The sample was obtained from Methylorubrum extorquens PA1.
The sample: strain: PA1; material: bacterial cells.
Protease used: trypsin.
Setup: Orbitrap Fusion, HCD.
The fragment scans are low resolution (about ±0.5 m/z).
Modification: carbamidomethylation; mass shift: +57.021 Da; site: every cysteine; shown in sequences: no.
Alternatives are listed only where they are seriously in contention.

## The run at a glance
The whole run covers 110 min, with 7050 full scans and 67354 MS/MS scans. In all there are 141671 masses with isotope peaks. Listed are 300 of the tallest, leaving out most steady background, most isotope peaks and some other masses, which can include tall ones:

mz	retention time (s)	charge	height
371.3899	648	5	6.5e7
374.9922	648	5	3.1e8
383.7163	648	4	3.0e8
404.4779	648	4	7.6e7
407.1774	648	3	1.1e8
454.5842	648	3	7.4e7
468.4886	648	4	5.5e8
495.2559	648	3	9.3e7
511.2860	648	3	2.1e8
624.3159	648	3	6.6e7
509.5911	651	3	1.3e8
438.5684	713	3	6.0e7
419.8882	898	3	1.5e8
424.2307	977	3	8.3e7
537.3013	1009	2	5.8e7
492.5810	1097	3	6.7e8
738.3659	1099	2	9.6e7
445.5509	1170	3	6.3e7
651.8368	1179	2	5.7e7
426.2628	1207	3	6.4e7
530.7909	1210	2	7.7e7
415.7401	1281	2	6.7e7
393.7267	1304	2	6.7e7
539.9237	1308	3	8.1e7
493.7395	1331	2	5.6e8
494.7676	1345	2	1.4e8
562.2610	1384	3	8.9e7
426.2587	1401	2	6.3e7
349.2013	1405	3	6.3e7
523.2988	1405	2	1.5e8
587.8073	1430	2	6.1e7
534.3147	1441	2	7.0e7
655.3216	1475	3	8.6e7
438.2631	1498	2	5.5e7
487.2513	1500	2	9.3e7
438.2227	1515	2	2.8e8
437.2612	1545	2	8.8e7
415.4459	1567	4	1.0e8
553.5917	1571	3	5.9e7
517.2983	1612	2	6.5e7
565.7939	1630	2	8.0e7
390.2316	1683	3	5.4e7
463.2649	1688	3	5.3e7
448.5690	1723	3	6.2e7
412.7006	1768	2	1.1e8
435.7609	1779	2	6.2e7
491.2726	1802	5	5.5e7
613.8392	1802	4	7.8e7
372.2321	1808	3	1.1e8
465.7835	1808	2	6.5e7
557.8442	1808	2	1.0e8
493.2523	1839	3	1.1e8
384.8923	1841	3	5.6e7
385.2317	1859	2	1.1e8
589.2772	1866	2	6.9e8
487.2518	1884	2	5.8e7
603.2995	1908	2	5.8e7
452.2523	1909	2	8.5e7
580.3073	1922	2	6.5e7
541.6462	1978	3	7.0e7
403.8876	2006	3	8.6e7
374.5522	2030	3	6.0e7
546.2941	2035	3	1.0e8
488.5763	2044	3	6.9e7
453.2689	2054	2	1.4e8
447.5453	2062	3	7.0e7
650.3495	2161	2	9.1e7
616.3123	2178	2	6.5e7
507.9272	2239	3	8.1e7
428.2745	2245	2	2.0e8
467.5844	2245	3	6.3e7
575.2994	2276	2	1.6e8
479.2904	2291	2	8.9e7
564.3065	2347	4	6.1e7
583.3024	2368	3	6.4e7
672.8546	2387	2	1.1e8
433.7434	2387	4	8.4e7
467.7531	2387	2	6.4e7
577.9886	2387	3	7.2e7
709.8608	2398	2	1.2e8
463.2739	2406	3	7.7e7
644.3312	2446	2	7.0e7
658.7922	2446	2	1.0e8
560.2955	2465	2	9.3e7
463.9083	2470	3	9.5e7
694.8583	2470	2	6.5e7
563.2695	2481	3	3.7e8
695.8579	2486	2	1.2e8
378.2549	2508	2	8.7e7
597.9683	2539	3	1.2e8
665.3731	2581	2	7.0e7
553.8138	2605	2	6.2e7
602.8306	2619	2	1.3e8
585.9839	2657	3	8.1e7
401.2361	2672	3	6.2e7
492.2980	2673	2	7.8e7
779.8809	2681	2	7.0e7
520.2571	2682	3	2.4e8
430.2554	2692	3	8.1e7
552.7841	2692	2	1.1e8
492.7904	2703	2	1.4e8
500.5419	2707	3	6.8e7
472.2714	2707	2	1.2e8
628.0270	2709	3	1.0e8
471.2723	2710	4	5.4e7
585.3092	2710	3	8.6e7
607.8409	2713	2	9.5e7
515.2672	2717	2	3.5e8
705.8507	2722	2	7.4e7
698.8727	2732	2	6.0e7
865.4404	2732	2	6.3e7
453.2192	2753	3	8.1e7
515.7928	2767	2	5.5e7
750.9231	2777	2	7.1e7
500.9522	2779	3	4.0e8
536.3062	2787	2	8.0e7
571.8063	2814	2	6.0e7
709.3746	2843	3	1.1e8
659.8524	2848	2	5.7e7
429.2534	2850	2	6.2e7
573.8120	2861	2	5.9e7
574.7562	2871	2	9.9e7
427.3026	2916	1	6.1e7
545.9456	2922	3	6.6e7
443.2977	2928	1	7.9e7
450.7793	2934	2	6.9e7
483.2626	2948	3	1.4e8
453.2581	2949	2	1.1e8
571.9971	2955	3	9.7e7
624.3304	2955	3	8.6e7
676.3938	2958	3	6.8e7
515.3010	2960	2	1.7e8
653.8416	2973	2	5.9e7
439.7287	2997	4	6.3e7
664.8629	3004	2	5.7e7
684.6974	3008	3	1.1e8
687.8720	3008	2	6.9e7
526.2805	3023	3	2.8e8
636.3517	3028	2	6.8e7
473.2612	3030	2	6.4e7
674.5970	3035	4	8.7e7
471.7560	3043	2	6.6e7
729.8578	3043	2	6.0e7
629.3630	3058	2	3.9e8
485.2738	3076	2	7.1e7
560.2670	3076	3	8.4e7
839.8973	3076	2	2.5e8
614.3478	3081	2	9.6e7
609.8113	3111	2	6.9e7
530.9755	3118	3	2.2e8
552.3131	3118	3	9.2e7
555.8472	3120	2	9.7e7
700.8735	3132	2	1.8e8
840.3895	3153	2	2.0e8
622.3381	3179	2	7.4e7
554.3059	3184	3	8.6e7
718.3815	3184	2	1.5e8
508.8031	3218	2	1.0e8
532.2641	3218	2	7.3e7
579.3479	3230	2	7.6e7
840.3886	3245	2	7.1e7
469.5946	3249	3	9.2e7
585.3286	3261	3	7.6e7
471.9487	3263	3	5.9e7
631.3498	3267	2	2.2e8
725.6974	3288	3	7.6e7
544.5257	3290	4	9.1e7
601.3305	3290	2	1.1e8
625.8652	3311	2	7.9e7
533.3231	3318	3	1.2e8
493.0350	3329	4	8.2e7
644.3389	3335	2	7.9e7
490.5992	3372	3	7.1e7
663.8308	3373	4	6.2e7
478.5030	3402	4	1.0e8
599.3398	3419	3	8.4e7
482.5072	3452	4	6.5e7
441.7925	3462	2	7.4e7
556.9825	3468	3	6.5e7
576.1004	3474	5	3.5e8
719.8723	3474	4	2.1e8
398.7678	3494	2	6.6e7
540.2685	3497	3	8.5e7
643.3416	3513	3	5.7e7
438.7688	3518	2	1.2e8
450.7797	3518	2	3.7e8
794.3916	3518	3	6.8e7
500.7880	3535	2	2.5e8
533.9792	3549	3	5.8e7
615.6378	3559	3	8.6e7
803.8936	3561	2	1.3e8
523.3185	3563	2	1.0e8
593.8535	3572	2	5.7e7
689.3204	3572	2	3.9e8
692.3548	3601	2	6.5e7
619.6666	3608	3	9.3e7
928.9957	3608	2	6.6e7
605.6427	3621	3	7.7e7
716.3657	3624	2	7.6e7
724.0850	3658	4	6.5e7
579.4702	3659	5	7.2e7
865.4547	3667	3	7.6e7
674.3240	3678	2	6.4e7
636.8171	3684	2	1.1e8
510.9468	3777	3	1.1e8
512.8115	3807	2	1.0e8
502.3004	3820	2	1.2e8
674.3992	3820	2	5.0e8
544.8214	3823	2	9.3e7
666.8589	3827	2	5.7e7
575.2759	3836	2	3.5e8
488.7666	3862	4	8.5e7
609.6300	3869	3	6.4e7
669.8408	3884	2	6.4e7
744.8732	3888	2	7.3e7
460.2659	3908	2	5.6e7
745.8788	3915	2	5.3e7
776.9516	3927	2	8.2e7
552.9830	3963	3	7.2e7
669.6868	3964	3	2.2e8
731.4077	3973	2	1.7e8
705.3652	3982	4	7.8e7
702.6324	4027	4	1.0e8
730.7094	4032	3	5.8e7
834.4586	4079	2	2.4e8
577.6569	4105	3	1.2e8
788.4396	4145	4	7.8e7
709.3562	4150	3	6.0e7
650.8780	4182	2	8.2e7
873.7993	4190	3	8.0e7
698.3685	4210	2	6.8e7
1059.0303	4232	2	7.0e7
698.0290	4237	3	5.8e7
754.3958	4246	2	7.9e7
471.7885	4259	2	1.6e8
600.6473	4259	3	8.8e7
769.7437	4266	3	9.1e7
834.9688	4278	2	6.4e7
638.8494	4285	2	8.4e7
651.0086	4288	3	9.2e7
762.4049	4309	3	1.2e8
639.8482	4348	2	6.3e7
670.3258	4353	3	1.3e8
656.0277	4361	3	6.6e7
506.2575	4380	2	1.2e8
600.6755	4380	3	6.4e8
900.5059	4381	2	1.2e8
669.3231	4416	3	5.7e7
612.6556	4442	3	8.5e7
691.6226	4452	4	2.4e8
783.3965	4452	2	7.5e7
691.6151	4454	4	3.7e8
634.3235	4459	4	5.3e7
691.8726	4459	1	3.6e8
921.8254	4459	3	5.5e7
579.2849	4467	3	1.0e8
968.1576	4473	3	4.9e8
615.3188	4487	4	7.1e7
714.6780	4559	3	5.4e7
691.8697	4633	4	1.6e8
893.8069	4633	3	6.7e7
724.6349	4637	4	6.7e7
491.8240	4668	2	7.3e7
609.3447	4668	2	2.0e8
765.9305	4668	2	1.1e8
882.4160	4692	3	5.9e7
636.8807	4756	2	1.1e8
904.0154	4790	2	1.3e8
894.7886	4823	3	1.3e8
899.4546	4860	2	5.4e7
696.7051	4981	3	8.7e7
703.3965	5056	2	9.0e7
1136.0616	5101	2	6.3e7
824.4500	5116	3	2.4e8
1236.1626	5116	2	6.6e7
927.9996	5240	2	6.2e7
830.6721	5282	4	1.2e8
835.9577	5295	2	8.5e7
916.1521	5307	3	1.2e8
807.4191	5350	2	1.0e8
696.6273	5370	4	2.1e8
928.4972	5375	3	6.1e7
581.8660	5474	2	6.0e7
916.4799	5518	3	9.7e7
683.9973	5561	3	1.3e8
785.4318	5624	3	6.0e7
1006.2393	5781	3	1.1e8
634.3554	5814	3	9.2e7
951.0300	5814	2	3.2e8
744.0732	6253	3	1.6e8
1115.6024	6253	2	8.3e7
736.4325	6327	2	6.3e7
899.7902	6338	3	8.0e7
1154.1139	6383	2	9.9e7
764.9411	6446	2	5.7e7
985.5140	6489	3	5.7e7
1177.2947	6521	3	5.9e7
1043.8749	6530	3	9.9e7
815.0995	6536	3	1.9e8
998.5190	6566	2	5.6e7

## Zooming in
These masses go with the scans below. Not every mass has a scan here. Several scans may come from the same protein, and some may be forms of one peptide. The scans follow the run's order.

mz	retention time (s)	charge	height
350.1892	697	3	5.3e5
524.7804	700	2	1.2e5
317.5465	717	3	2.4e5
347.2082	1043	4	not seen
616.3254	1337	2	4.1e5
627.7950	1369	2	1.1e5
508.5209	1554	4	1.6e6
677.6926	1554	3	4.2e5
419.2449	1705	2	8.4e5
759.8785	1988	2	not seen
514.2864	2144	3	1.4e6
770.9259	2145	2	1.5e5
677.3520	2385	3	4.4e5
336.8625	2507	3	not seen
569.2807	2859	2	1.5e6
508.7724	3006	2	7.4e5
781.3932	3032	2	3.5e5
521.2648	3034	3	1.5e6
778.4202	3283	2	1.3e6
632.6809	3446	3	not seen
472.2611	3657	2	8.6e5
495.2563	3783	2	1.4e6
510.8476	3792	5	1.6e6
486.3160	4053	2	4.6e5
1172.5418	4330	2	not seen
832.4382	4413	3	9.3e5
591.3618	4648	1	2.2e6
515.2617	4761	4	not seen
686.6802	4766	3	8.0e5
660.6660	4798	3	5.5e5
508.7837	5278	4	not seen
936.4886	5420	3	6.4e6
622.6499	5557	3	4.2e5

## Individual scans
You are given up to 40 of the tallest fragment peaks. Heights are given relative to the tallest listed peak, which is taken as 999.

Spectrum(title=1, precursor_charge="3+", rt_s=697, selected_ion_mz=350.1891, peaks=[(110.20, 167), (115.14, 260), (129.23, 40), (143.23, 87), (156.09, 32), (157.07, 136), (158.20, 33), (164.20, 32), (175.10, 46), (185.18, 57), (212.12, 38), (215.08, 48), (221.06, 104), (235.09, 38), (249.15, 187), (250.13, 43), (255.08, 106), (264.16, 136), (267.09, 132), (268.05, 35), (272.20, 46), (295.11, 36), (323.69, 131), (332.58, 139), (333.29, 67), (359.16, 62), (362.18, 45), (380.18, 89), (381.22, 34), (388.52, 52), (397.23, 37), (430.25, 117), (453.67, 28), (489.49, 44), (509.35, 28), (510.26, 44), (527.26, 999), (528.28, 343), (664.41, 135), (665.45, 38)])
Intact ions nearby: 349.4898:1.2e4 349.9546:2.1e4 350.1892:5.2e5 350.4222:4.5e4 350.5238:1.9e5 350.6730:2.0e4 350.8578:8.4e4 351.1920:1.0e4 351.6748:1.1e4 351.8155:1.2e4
Matched peaks: 175.10 [y1] | 272.20 [y2] | 359.16 [y3] | 430.25 [y4] | 527.26 [y5] | 264.16 [y5^2] | 664.41 [y6] | 332.58 [y6^2] | 397.23 [y7^2] | 453.67 [y8^2] | 489.49 [y9^2] | 143.23 [b2] | 157.07 [y1-18] | 510.26 [y5-17] | 323.69 [y6-18^2] | 380.18 [b8-18^2] | 115.14 [a2] | 255.08 [y2-17 or y5-18^2] | 110.20 [Imm-H] | 528.28 [y5 M+1] | 665.45 [y6 M+1]
Possible sequences:
- AAIEHPASPR [almost certain]

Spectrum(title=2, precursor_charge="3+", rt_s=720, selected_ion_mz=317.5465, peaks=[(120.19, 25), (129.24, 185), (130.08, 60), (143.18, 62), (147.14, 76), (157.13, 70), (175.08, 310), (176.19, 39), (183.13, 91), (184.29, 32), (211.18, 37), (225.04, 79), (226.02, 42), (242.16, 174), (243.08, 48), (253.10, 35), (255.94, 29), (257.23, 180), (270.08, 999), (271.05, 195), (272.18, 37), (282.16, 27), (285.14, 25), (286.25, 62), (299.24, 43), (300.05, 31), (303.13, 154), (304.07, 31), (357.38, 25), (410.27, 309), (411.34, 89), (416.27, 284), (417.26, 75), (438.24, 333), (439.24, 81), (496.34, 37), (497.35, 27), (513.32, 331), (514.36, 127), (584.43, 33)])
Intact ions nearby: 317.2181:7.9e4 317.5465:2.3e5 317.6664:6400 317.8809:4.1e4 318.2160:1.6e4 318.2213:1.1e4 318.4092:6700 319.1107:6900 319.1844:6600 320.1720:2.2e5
Matched peaks: 175.08 [y1] | 303.13 [y2] | 416.27 [y3] | 513.32 [y4] | 257.23 [y4^2] | 584.43 [y5] | 270.08 [b2] | 438.24 [b4] | 285.14 [y2-18] | 253.10 [b2-17] | 242.16 [a2] | 417.26 [y3 M+1] | 439.24 [b4 M+1] | 514.36 [y4 M+1]
Possible sequences:
- RLPAPLKR [almost certain]

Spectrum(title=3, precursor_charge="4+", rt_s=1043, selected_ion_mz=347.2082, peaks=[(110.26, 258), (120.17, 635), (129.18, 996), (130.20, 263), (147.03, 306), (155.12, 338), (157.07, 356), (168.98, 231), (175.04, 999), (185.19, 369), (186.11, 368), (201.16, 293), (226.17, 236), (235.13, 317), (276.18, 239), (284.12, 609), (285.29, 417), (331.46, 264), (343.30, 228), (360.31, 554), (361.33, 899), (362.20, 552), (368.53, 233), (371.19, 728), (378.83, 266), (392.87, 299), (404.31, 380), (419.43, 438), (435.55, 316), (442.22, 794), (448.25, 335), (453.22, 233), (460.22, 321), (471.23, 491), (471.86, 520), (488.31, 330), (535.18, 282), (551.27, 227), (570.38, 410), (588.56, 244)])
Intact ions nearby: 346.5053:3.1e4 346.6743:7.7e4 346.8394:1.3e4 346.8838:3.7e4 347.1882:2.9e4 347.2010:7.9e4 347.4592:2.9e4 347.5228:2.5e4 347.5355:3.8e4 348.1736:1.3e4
Matched peaks: 175.04 [y1] | 331.46 [y2] | 588.56 [y11^2] | 392.87 [y11^3] | 157.07 [y1-18] | 471.23 [y9^2 or b10^2] | 110.26 [Imm-H]
Possible sequences:
- IPPHAGAVVVNRR [highly likely]

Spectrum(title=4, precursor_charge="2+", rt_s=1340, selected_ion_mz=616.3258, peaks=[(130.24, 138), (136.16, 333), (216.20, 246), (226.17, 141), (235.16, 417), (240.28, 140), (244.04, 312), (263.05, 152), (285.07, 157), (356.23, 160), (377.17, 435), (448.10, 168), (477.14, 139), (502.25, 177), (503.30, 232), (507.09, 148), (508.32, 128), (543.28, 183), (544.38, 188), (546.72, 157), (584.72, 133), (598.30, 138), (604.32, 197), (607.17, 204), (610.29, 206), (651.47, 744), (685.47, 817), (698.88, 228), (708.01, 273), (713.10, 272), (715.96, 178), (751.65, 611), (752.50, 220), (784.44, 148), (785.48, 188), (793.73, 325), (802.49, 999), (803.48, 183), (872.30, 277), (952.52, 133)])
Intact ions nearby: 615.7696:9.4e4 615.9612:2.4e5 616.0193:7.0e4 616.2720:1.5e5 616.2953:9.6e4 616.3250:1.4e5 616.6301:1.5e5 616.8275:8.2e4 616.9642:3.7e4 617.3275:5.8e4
Matched peaks: 244.04 [y2] | 543.28 [y5] | 685.47 [y7] | 784.44 [y8] | 263.05 [b2] | 377.17 [b3] | 448.10 [b4] | 226.17 [y2-18] | 952.52 [y10-17] | 235.16 [a2] | 607.17 [precursor-18^2]
Possible sequences:
- YVNAVAAGQNPK [almost certain]

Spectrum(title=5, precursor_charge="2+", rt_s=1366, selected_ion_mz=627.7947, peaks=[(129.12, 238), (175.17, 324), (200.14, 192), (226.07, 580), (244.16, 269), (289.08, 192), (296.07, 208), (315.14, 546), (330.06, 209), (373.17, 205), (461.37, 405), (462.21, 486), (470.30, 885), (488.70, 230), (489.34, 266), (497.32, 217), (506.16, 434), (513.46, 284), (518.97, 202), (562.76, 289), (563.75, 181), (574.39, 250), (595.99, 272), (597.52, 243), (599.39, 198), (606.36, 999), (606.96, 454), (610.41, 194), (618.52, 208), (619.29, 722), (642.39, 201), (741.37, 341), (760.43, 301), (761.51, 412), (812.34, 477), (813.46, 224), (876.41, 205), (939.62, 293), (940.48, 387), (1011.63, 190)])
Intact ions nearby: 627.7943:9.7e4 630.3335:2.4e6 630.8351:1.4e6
Matched peaks: 175.17 [y1] | 289.08 [y2] | 489.34 [y4] | 741.37 [y6] | 812.34 [y7] | 940.48 [y8] | 1011.63 [y9] | 506.16 [y9^2] | 562.76 [y10^2] | 244.16 [b2] | 315.14 [b3] | 226.07 [b2-18] | 497.32 [b5-17] | 813.46 [y7 M+1]
Possible sequences:
- [Carbamyl]-SLAQADHAENR [highly likely]

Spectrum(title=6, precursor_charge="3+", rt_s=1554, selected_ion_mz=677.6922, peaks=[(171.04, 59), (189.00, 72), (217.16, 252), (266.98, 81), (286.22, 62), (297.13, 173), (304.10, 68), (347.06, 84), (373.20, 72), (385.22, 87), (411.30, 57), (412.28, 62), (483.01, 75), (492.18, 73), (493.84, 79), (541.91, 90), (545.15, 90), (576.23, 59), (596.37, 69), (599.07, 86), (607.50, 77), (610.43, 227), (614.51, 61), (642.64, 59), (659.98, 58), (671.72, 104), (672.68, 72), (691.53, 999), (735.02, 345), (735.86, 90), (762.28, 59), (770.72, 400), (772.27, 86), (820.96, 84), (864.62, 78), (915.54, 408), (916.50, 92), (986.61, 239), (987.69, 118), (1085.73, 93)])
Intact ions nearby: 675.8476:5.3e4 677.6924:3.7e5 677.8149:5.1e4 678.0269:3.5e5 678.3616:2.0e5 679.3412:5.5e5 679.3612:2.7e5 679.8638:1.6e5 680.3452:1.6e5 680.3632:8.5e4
Matched peaks: 385.22 [y3] | 610.43 [y5] | 915.54 [y8] | 986.61 [y9] | 493.84 [y9^2] | 1085.73 [y10] | 691.53 [y13^2] | 735.02 [y14^2] | 770.72 [y15^2] | 820.96 [y16^2] | 864.62 [y17^2] | 217.16 [b2] | 304.10 [b3] | 492.18 [b5] | 286.22 [b3-18] | 373.20 [b4-18] | 545.15 [b6-18] | 671.72 [precursor-18^3] | 916.50 [y8 M+1] | 987.69 [y9 M+1]
Possible sequences:
- TDSSTASPAQVAPAHPKPLR [almost certain]

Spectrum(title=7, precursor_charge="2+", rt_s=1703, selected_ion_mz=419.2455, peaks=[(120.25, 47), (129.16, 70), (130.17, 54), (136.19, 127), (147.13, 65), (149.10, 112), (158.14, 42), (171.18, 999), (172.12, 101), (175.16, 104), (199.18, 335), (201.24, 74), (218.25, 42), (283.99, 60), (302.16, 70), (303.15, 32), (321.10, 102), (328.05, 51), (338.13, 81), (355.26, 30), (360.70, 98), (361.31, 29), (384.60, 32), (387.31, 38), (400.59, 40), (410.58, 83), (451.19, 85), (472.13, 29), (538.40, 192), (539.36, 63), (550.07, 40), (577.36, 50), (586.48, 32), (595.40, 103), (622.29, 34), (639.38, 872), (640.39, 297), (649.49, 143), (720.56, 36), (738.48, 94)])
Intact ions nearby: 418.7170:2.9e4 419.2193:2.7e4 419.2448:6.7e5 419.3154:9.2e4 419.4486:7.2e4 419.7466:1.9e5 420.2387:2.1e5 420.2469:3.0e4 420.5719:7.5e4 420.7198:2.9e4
Matched peaks: 175.16 [y1] | 338.13 [y2] | 451.19 [y3] | 538.40 [y4] | 639.38 [y5] | 738.48 [y6] | 199.18 [b2] | 387.31 [b4] | 158.14 [y1-17] | 321.10 [y2-17] | 622.29 [y5-17] | 720.56 [y6-18] | 360.70 [y6-18^2] | 171.18 [a2] | 410.58 [precursor-18^2] | 136.19 [Imm-Y] | 539.36 [y4 M+1] | 640.39 [y5 M+1]
Possible sequences:
- VVTSIYR [almost certain]

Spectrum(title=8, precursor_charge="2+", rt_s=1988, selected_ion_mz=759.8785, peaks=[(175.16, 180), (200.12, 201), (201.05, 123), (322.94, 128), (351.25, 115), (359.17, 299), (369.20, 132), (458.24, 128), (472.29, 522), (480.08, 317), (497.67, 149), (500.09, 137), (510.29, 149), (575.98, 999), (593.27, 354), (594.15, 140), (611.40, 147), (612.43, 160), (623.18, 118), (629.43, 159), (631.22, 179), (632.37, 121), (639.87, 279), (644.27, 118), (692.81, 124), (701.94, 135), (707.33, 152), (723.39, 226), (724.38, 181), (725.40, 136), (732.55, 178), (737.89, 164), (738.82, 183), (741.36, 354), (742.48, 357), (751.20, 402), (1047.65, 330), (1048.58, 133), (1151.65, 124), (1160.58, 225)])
Matched peaks: none made
Possible sequences: unassigned

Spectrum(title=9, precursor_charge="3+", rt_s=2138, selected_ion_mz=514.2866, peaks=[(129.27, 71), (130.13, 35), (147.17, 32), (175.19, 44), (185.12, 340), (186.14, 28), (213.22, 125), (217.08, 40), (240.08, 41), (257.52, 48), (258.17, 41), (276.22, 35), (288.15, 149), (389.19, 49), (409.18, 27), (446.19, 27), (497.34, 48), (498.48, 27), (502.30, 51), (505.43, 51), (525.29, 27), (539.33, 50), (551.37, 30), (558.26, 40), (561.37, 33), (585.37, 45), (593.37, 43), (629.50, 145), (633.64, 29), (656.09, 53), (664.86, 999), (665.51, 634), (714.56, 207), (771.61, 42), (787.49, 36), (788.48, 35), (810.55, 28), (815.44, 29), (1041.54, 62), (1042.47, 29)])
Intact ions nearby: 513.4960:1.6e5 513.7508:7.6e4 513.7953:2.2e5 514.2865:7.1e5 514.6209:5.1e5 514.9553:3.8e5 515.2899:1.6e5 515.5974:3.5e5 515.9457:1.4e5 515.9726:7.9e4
Matched peaks: 175.19 [y1] | 288.15 [y2] | 585.37 [y5] | 771.61 [y7] | 629.50 [y12^2] | 664.86 [y13^2] | 714.56 [y14^2] | 213.22 [b2] | 497.34 [y4-17] | 505.43 [b11-18^2] | 185.12 [a2]
Possible sequences:
- LVAGTRGDSVAPELR [almost certain]

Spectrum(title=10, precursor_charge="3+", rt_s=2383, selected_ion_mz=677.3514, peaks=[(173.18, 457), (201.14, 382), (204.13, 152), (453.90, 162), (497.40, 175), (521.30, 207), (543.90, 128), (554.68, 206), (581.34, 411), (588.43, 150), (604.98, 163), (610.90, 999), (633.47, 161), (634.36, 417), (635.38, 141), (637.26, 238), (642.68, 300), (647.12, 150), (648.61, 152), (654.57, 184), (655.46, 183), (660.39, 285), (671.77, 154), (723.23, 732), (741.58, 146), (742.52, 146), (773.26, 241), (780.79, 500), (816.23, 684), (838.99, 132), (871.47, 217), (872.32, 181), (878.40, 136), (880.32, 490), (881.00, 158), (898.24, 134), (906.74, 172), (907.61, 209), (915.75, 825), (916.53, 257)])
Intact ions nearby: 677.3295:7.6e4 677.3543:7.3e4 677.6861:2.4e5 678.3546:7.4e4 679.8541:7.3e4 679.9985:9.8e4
Matched peaks: 497.40 [y8^2] | 554.68 [y9^2] | 654.57 [y11^2] | 780.79 [y13^2] | 816.23 [y14^2] | 880.32 [y15^2] | 915.75 [y16^2] | 610.90 [y16^3] | 648.61 [y17^3] | 201.14 [b2] | 647.12 [b12^2] | 588.43 [b11-18^2] | 173.18 [a2] | 723.23 [y12^2 or b7]
Possible sequences:
- SLAQADHAENRVVTSIYR [highly likely]

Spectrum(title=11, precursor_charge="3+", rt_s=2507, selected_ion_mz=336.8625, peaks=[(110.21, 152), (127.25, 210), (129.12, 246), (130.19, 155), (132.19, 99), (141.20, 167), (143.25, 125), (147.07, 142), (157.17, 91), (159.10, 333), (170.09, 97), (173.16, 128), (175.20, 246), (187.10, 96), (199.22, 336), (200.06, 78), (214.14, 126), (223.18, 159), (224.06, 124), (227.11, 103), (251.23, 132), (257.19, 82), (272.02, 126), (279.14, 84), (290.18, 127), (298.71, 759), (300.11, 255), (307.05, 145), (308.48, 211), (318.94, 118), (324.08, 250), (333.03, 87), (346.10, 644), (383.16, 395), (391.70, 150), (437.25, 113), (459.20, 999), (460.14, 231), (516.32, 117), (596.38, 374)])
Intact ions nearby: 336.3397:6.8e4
Matched peaks: 175.20 [y1] | 346.10 [y3] | 459.20 [y4] | 596.38 [y5] | 298.71 [y5^2] | 391.70 [y6^2] | 227.11 [b2] | 199.22 [a2] | 110.21 [Imm-H] | 159.10 [Imm-W] | 460.14 [y4 M+1]
Possible sequences:
- LIWHIGNR [highly likely]

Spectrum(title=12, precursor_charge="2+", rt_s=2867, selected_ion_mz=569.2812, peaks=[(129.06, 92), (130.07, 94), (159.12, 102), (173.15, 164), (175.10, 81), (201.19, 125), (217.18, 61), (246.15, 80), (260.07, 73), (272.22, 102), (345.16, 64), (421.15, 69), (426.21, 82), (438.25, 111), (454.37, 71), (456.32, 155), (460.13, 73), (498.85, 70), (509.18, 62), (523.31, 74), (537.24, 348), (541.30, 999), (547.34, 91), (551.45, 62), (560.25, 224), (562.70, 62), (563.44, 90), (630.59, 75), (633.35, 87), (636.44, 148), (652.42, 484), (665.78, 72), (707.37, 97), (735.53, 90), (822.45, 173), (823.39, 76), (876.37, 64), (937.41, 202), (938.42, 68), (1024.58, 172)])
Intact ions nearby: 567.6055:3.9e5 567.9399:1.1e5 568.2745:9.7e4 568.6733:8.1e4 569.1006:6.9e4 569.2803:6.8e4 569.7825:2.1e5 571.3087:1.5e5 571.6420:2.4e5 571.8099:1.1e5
Matched peaks: 175.10 [y1] | 246.15 [y2] | 537.24 [y5] | 652.42 [y6] | 822.45 [y8] | 937.41 [y9] | 1024.58 [y10] | 201.19 [b2] | 173.15 [a2] | 345.16 [a4] | 560.25 [precursor-18^2] | 823.39 [y8 M+1] | 938.42 [y9 M+1]
Possible sequences:
- LSDGLDGSFAR [almost certain]

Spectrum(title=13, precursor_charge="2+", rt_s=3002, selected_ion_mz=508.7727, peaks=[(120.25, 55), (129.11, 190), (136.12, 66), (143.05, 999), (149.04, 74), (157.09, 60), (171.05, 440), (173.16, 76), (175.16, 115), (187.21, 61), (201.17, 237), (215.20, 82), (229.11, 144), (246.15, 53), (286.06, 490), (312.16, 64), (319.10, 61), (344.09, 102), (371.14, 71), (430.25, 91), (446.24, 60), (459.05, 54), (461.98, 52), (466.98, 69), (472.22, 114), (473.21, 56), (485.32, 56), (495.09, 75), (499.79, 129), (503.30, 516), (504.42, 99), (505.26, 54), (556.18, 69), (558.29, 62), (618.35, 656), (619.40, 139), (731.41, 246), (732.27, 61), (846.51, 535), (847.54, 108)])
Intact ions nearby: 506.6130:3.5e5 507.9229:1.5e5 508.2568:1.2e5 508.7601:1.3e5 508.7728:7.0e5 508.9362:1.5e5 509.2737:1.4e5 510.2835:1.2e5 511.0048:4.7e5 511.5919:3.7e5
Matched peaks: 175.16 [y1] | 246.15 [y2] | 446.24 [y4] | 503.30 [y5] | 618.35 [y6] | 731.41 [y7] | 846.51 [y8] | 171.05 [b2] | 286.06 [b3] | 157.09 [y1-18] | 229.11 [y2-17] | 485.32 [y5-18] | 143.05 [a2] | 371.14 [a4] | 499.79 [precursor-18^2] | 504.42 [y5 M+1] | 619.40 [y6 M+1] | 732.27 [y7 M+1] | 847.54 [y8 M+1]
Possible sequences:
- GIDLDGSLAR [almost certain]

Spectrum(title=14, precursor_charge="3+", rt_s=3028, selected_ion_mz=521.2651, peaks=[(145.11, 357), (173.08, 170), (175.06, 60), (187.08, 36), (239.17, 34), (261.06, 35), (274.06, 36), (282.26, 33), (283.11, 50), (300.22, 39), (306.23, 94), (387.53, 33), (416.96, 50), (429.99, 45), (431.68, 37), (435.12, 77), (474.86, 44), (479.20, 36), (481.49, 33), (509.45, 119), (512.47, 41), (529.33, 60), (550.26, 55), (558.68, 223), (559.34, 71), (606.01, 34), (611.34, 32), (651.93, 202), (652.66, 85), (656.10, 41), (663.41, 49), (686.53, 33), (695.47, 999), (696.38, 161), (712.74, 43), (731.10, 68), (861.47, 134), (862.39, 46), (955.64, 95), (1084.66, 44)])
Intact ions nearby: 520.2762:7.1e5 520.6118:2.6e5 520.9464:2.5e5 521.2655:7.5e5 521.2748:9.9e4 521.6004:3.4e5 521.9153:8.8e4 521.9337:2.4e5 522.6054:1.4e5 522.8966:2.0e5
Matched peaks: 175.06 [y1] | 306.23 [y2] | 550.26 [y4] | 663.41 [y5] | 861.47 [y7] | 509.45 [y8^2] | 558.68 [y9^2] | 651.93 [y10^2] | 695.47 [y11^2] | 731.10 [y12^2] | 173.08 [b2] | 145.11 [a2] | 862.39 [y7 M+1]
Possible sequences:
- TASWVRPTLDEMR [almost certain]

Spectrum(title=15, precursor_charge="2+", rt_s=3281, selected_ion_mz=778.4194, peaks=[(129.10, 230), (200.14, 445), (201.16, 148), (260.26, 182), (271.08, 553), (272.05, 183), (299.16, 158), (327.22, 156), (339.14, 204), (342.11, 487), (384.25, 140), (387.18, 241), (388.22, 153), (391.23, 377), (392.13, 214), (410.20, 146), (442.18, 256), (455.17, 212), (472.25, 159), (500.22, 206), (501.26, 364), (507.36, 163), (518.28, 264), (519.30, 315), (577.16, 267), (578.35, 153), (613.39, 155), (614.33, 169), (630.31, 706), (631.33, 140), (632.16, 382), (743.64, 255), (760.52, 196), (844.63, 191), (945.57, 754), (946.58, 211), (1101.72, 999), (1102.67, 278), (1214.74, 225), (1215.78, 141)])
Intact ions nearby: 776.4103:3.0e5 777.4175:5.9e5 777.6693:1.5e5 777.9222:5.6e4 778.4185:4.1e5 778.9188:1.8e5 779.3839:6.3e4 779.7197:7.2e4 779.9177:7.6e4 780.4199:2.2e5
Matched peaks: 630.31 [y5] | 743.64 [y6] | 844.63 [y7] | 945.57 [y8] | 1101.72 [y10] | 1214.74 [y11] | 200.14 [b2] | 271.08 [b3] | 342.11 [b4] | 455.17 [b5] | 613.39 [y5-17] | 631.33 [y5 M+1] | 946.58 [y8 M+1] | 1102.67 [y10 M+1] | 1215.78 [y11 M+1]
Possible sequences:
- AQAAIGVTTLPCPTR [almost certain]

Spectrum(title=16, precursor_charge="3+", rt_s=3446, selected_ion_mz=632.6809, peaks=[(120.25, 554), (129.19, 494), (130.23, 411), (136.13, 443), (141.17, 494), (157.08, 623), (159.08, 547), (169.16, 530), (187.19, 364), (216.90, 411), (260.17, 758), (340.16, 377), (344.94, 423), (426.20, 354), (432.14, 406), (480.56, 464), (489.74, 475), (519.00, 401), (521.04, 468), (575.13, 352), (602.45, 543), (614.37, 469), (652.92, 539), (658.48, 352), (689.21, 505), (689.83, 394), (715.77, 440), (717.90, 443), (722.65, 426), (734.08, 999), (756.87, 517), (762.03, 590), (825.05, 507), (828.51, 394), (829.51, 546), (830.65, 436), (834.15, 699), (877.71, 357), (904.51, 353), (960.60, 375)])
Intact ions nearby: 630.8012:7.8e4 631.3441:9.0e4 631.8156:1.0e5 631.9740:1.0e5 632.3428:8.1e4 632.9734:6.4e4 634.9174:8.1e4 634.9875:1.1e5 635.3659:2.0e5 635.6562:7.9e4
Matched peaks: none made
Possible sequences: no reliable match

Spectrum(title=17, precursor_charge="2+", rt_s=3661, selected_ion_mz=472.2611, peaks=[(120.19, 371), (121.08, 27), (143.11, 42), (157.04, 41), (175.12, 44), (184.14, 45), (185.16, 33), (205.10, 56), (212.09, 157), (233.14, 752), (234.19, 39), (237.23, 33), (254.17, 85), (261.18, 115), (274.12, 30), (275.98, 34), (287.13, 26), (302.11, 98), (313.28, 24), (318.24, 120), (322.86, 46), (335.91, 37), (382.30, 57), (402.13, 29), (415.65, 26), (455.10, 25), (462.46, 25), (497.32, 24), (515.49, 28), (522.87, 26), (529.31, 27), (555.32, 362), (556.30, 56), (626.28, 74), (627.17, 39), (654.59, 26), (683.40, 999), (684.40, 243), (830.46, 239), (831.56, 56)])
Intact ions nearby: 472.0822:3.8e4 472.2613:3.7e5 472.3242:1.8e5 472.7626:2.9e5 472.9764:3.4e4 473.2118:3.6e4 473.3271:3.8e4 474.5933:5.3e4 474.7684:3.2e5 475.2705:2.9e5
Matched peaks: 205.10 [y1] | 302.11 [y2] | 555.32 [y4] | 626.28 [y5] | 683.40 [y6] | 830.46 [y7] | 261.18 [b2] | 318.24 [b3] | 233.14 [a2] | 120.19 [Imm-F] | 556.30 [y4 M+1] | 627.17 [y5 M+1] | 684.40 [y6 M+1] | 831.56 [y7 M+1]
Possible sequences:
- IFGAPRPW [almost certain]

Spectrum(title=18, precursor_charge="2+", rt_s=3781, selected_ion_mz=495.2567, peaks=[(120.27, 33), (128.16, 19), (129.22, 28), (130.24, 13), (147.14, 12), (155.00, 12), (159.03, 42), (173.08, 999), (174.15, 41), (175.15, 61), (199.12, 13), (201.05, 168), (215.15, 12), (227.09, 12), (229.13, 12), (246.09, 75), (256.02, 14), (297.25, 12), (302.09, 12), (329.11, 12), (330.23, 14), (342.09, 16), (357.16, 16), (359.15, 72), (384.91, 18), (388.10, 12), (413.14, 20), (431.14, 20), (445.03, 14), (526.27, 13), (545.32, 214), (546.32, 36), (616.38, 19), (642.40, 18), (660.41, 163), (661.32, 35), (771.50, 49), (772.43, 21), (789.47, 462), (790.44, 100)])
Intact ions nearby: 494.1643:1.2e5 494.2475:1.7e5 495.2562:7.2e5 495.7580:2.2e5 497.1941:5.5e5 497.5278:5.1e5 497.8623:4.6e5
Matched peaks: 175.15 [y1] | 246.09 [y2] | 359.15 [y3] | 545.32 [y4] | 660.41 [y5] | 789.47 [y6] | 201.05 [b2] | 771.50 [y6-18] | 173.08 [a2] | 159.03 [Imm-W] | 546.32 [y4 M+1] | 661.32 [y5 M+1] | 790.44 [y6 M+1]
Possible sequences:
- SIEDWIAR [almost certain]

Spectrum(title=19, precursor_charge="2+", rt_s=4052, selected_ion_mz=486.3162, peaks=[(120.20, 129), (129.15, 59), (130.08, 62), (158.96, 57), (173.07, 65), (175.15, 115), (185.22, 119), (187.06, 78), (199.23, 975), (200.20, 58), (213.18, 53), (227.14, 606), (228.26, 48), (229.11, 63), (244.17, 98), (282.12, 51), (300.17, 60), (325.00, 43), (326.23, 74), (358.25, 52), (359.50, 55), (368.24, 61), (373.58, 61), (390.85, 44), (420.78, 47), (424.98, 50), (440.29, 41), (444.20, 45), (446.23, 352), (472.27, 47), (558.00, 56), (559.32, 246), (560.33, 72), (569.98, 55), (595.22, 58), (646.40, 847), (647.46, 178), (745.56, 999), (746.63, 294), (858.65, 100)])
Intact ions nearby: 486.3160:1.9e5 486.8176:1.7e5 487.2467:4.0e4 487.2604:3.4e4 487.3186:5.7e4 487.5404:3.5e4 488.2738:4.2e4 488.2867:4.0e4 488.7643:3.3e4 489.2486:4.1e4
Matched peaks: 175.15 [y1] | 446.23 [y4] | 559.32 [y5] | 646.40 [y6] | 745.56 [y7] | 858.65 [y8] | 227.14 [b2] | 326.23 [b3] | 199.23 [a2] | 560.33 [y5 M+1] | 647.46 [y6 M+1] | 746.63 [y7 M+1]
Possible sequences:
- LLVSLSALR [almost certain]

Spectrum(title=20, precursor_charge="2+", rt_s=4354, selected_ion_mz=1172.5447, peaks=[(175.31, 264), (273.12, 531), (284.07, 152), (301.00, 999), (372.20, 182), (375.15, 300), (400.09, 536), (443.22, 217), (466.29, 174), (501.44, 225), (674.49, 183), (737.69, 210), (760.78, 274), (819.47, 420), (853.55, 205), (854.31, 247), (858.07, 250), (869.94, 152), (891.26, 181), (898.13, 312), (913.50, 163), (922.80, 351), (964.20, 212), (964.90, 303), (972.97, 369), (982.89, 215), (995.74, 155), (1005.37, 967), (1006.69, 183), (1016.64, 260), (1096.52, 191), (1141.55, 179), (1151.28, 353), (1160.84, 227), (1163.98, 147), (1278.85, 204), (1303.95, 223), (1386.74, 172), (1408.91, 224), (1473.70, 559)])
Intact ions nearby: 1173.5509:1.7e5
Matched peaks: 175.31 [y1] | 375.15 [y3] | 674.49 [y6] | 1473.70 [y15] | 737.69 [y15^2] | 922.80 [y19^2] | 972.97 [y20^2] | 301.00 [b2] | 400.09 [b3] | 501.44 [b4] | 913.50 [y19-18^2] | 964.20 [y20-18^2] | 284.07 [b2-17] | 853.55 [b8-18] | 854.31 [b8-17] | 273.12 [a2] | 372.20 [a3]
Possible sequences:
- NWVTPDGTPGPTGEGGFIGEAER [highly likely]

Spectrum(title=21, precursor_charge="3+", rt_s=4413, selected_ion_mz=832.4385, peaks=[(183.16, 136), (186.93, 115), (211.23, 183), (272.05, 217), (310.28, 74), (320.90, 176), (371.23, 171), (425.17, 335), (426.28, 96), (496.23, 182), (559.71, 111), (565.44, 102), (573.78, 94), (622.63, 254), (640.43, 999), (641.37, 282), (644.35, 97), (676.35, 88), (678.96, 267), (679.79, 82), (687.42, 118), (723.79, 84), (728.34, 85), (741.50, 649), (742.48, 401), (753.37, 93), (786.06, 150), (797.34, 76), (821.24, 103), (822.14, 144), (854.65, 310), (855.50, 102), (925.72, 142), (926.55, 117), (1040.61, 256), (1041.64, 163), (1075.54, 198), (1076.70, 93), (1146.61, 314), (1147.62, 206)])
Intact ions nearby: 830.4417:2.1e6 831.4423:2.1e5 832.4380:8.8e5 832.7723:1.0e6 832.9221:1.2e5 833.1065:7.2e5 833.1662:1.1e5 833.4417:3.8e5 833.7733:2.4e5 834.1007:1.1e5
Matched peaks: 371.23 [y3] | 640.43 [y6] | 320.90 [y6^2] | 741.50 [y7] | 854.65 [y8] | 925.72 [y9] | 1040.61 [y10] | 687.42 [b6] | 1075.54 [b10] | 1146.61 [b11] | 573.78 [b11^2] | 622.63 [b12^2] | 678.96 [b13^2] | 728.34 [b14^2] | 786.06 [b15^2] | 641.37 [y6 M+1] | 742.48 [y7 M+1] | 855.50 [y8 M+1] | 1041.64 [y10 M+1] | 1076.70 [b10 M+1] | 1147.62 [b11 M+1]
Possible sequences:
- VSTYHVMAGEAPLVDAITPTAVPR [almost certain]

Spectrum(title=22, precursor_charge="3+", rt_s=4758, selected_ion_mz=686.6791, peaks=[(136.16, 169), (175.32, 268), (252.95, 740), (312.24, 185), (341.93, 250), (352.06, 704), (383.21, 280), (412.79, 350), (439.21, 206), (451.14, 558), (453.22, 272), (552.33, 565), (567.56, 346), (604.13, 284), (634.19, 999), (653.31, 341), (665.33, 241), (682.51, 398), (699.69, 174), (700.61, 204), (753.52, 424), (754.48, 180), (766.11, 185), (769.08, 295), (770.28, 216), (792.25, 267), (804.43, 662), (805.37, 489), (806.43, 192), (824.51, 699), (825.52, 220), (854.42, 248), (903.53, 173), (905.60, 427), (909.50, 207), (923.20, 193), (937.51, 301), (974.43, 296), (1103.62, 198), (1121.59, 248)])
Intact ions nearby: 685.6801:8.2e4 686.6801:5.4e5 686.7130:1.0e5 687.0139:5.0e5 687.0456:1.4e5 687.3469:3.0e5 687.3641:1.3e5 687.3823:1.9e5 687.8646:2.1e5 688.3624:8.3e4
Matched peaks: 175.32 [y1] | 312.24 [y2] | 383.21 [y3] | 567.56 [y5] | 682.51 [y6] | 341.93 [y6^2] | 753.52 [y7] | 824.51 [y8] | 412.79 [y8^2] | 937.51 [y9] | 634.19 [y12^2] | 804.43 [y15^2] | 854.42 [y16^2] | 903.53 [y17^2] | 252.95 [b2] | 352.06 [b3] | 451.14 [b4] | 792.25 [b7] | 905.60 [b8] | 453.22 [b8^2] | 1121.59 [b10] | 653.31 [b12^2] | 665.33 [y6-17] | 974.43 [b9-18] | 1103.62 [b10-18] | 552.33 [b10-18^2] | 754.48 [y7 M+1] | 825.52 [y8 M+1]
Possible sequences:
- DHVVPEDISELAADALAHR [almost certain]

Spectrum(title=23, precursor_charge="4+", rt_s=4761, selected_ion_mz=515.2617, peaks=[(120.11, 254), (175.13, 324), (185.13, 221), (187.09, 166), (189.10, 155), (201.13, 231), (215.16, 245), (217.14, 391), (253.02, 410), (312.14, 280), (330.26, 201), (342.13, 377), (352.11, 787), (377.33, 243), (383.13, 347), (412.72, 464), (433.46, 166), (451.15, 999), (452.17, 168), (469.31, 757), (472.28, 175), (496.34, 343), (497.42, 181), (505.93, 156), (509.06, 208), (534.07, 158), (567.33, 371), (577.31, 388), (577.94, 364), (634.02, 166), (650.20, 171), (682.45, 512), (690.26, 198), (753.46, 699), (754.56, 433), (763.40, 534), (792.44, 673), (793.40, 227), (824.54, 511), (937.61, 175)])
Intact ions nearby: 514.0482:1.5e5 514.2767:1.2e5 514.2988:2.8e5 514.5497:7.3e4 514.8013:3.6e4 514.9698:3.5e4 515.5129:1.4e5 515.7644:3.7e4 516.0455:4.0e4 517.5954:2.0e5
Same neutral mass as scan 22, at another charge and at about the same time. Shared peaks include that scan's y3, y5, y6, y7, y8, y8^2, y9 and y12^2.
Matched peaks: 175.13 [y1] | 312.14 [y2] | 383.13 [y3] | 496.34 [y4] | 567.33 [y5] | 682.45 [y6] | 753.46 [y7] | 377.33 [y7^2] | 824.54 [y8] | 412.72 [y8^2] | 937.61 [y9] | 469.31 [y9^2] | 534.07 [y10^2] | 577.31 [y11^2] | 634.02 [y12^2] | 253.02 [b2] | 352.11 [b3] | 451.15 [b4] | 792.44 [b7] | 452.17 [b4 M+1] | 754.56 [y7 M+1] | 793.40 [b7 M+1]
Possible sequences:
- DHVVPEDISELAADALAHR [almost certain]

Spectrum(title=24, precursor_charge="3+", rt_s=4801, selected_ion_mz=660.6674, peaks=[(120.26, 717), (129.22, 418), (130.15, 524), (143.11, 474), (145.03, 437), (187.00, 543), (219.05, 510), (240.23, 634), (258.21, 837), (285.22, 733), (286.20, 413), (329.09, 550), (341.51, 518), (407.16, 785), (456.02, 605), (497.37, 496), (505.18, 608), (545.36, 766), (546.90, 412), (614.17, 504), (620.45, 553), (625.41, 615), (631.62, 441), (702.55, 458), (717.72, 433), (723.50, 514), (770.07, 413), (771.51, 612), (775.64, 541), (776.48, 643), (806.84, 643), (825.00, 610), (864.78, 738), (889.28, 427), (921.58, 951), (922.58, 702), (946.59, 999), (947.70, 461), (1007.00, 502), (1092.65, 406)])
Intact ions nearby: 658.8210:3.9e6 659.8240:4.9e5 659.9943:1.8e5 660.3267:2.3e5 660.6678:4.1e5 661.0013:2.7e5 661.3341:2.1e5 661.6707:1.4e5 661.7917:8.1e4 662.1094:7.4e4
Matched peaks: 620.45 [y6] | 921.58 [y9] | 285.22 [b2] | 497.37 [b4] | 946.59 [b8] | 129.22 [y1-18] | 120.26 [Imm-F] | 922.58 [y9 M+1] | 947.70 [b8 M+1]
Possible sequences:
- HFVIYDNGLDGEAAAFLK [almost certain]

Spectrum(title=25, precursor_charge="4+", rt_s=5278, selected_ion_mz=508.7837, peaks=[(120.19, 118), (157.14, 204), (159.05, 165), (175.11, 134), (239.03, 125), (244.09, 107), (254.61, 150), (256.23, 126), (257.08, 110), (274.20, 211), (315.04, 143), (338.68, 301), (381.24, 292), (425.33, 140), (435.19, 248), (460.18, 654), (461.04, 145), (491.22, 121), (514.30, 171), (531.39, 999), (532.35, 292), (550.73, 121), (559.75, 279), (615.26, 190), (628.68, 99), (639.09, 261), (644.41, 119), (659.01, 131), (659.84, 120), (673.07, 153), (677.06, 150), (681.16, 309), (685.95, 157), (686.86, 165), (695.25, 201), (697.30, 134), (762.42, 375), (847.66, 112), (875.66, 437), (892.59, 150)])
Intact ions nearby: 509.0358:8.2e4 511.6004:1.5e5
Matched peaks: 175.11 [y1] | 274.20 [y2] | 460.18 [y3] | 531.39 [y4] | 644.41 [y5] | 256.23 [b2] | 615.26 [b5] | 762.42 [b6] | 875.66 [b7] | 559.75 [b9^2] | 695.25 [b13^2] | 157.14 [y1-18] | 514.30 [y4-17] | 685.95 [b13-18^2] | 120.19 [Imm-F] | 159.05 [Imm-W] | 461.04 [y3 M+1] | 532.35 [y4 M+1]
Possible sequences:
- VRFPDFLKDGAAAIAWVR [almost certain]

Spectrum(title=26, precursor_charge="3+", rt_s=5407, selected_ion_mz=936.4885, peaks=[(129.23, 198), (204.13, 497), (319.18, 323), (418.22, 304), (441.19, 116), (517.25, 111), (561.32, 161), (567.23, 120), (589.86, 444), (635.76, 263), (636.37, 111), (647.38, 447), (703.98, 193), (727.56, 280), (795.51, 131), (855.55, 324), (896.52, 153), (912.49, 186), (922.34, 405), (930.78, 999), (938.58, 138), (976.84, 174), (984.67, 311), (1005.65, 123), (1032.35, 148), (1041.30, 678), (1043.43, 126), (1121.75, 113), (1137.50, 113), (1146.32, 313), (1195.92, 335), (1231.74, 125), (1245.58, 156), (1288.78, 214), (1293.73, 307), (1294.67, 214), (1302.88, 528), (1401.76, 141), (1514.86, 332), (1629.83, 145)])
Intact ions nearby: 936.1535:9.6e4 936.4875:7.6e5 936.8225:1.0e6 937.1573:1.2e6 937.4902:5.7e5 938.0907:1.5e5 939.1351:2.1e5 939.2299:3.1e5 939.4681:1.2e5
Matched peaks: none made
Possible sequences: no confident match

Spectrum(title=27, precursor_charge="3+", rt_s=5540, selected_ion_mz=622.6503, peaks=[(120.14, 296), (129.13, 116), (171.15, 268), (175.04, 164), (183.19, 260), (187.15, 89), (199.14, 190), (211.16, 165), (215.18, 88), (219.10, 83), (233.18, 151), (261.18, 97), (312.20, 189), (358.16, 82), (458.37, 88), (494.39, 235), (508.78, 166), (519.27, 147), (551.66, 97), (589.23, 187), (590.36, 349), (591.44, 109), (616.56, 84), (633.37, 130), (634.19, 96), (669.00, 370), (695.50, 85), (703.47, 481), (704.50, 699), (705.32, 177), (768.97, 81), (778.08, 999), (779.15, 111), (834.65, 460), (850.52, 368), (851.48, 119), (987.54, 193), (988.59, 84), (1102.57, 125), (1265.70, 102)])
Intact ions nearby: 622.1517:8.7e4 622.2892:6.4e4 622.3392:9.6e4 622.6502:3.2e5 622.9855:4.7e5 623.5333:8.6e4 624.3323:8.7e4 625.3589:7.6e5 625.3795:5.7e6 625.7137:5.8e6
Matched peaks: 175.04 [y1] | 519.27 [y4] | 590.36 [y5] | 703.47 [y6] | 850.52 [y7] | 987.54 [y8] | 494.39 [y8^2] | 1102.57 [y9] | 551.66 [y9^2] | 1265.70 [y10] | 633.37 [y10^2] | 669.00 [y11^2] | 704.50 [y12^2] | 778.08 [y13^2] | 834.65 [y14^2] | 589.23 [y15^3] | 199.14 [b2] | 312.20 [b3] | 508.78 [b9^2] | 695.50 [y12-18^2] | 768.97 [y13-18^2] | 171.15 [a2] | 120.14 [Imm-F] | 591.44 [y5 M+1] | 851.48 [y7 M+1] | 988.59 [y8 M+1]
Possible sequences:
- TPLFAAYDHFLASWAR [almost certain]

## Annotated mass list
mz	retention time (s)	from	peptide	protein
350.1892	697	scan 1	AAIEHPASPR	AAA family ATPase (A0A1S1P0Q3)
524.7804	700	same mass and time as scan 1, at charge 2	AAIEHPASPR	AAA family ATPase (A0A1S1P0Q3)
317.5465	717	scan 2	RLPAPLKR	KaiB domain protein (B7KP01)
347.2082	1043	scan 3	IPPHAGAVVVNRR	Glycosyl transferase family 2 (A0A2N9AUK9)
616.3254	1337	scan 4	YVNAVAAGQNPK	MotA/TolQ/ExbB proton channel family protein (A0AAX3WLF4)
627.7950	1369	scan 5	[Carbamyl]-SLAQADHAENR	Glycosyl transferase family 2 (A0A2N9AUK9)
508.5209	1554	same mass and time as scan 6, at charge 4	TDSSTASPAQVAPAHPKPLR	Chromosome partitioning protein ParA (A0A1S1P237)
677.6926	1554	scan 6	TDSSTASPAQVAPAHPKPLR	Chromosome partitioning protein ParA (A0A1S1P237)
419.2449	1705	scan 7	VVTSIYR	Glycosyl transferase family 2 (A0A2N9AUK9)
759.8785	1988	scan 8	no label	-
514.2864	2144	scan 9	LVAGTRGDSVAPELR	AAA family ATPase (A0A1S1P0Q3)
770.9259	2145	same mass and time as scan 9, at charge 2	LVAGTRGDSVAPELR	AAA family ATPase (A0A1S1P0Q3)
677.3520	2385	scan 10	SLAQADHAENRVVTSIYR	Glycosyl transferase family 2 (A0A2N9AUK9)
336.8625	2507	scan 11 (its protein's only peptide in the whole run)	LIWHIGNR	ureE (rests on one peptide)
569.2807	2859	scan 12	LSDGLDGSFAR	AAA family ATPase (A0A1S1P0Q3)
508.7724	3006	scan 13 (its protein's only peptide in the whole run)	GIDLDGSLAR	Nicotinamidase (A0A1S1P599) (rests on one peptide)
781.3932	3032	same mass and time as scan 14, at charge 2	TASWVRPTLDEMR	Glycosyl transferase family 2 (A0A2N9AUK9)
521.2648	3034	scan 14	TASWVRPTLDEMR	Glycosyl transferase family 2 (A0A2N9AUK9)
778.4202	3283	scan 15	AQAAIGVTTLPCPTR	Glycosyl transferase family 2 (A0A2N9AUK9)
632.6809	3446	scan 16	no label	-
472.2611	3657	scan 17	IFGAPRPW	Glycosyl transferase family 2 (A0A2N9AUK9)
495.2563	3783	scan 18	SIEDWIAR	Glycosyl transferase family 2 (A0A2N9AUK9)
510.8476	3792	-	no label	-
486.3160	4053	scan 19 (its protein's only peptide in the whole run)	LLVSLSALR	FtsX-like permease family protein (A0AAX3WLR3) (rests on one peptide)
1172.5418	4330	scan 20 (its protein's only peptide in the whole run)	NWVTPDGTPGPTGEGGFIGEAER	Glutathione S-transferase family protein (A0AAX3WPB7) (rests on one peptide)
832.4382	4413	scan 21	VSTYHVMAGEAPLVDAITPTAVPR	Chromosome partitioning protein ParA (A0A1S1P237)
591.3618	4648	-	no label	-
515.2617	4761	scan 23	DHVVPEDISELAADALAHR	AAA family ATPase (A0A1S1P0Q3)
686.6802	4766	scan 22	DHVVPEDISELAADALAHR	AAA family ATPase (A0A1S1P0Q3)
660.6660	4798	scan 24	HFVIYDNGLDGEAAAFLK	Glycosyl transferase family 2 (A0A2N9AUK9)
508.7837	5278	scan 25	VRFPDFLKDGAAAIAWVR	Alpha/beta hydrolase protein (A0A2N9ATR5)
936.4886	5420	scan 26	no label	-
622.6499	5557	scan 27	TPLFAAYDHFLASWAR	Glycosyl transferase family 2 (A0A2N9AUK9)

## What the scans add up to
- Scans 1, 9, 12, 22 and 23: 4 peptides of AAA family ATPase (BK022_25180, A0A1S1P0Q3, Methylorubrum extorquens). These scans cover residues 67-77, 241-265 and 284-302 of its 330 residues.
- Scans 3, 5, 7, 10, 14, 15, 17, 18, 24 and 27: 10 peptides of Glycosyl transferase family 2 (TK0001_4407, A0A2N9AUK9, Methylorubrum extorquens). These scans cover residues 31-63, 67-82, 103-123, 145-162, 235-247 and 307-314 of its 314 residues.
- Scans 6 and 21: 2 peptides of Chromosome partitioning protein ParA (BK022_08085, A0A1S1P237, Methylorubrum extorquens). These scans cover residues 2-21 and 76-99 of its 286 residues.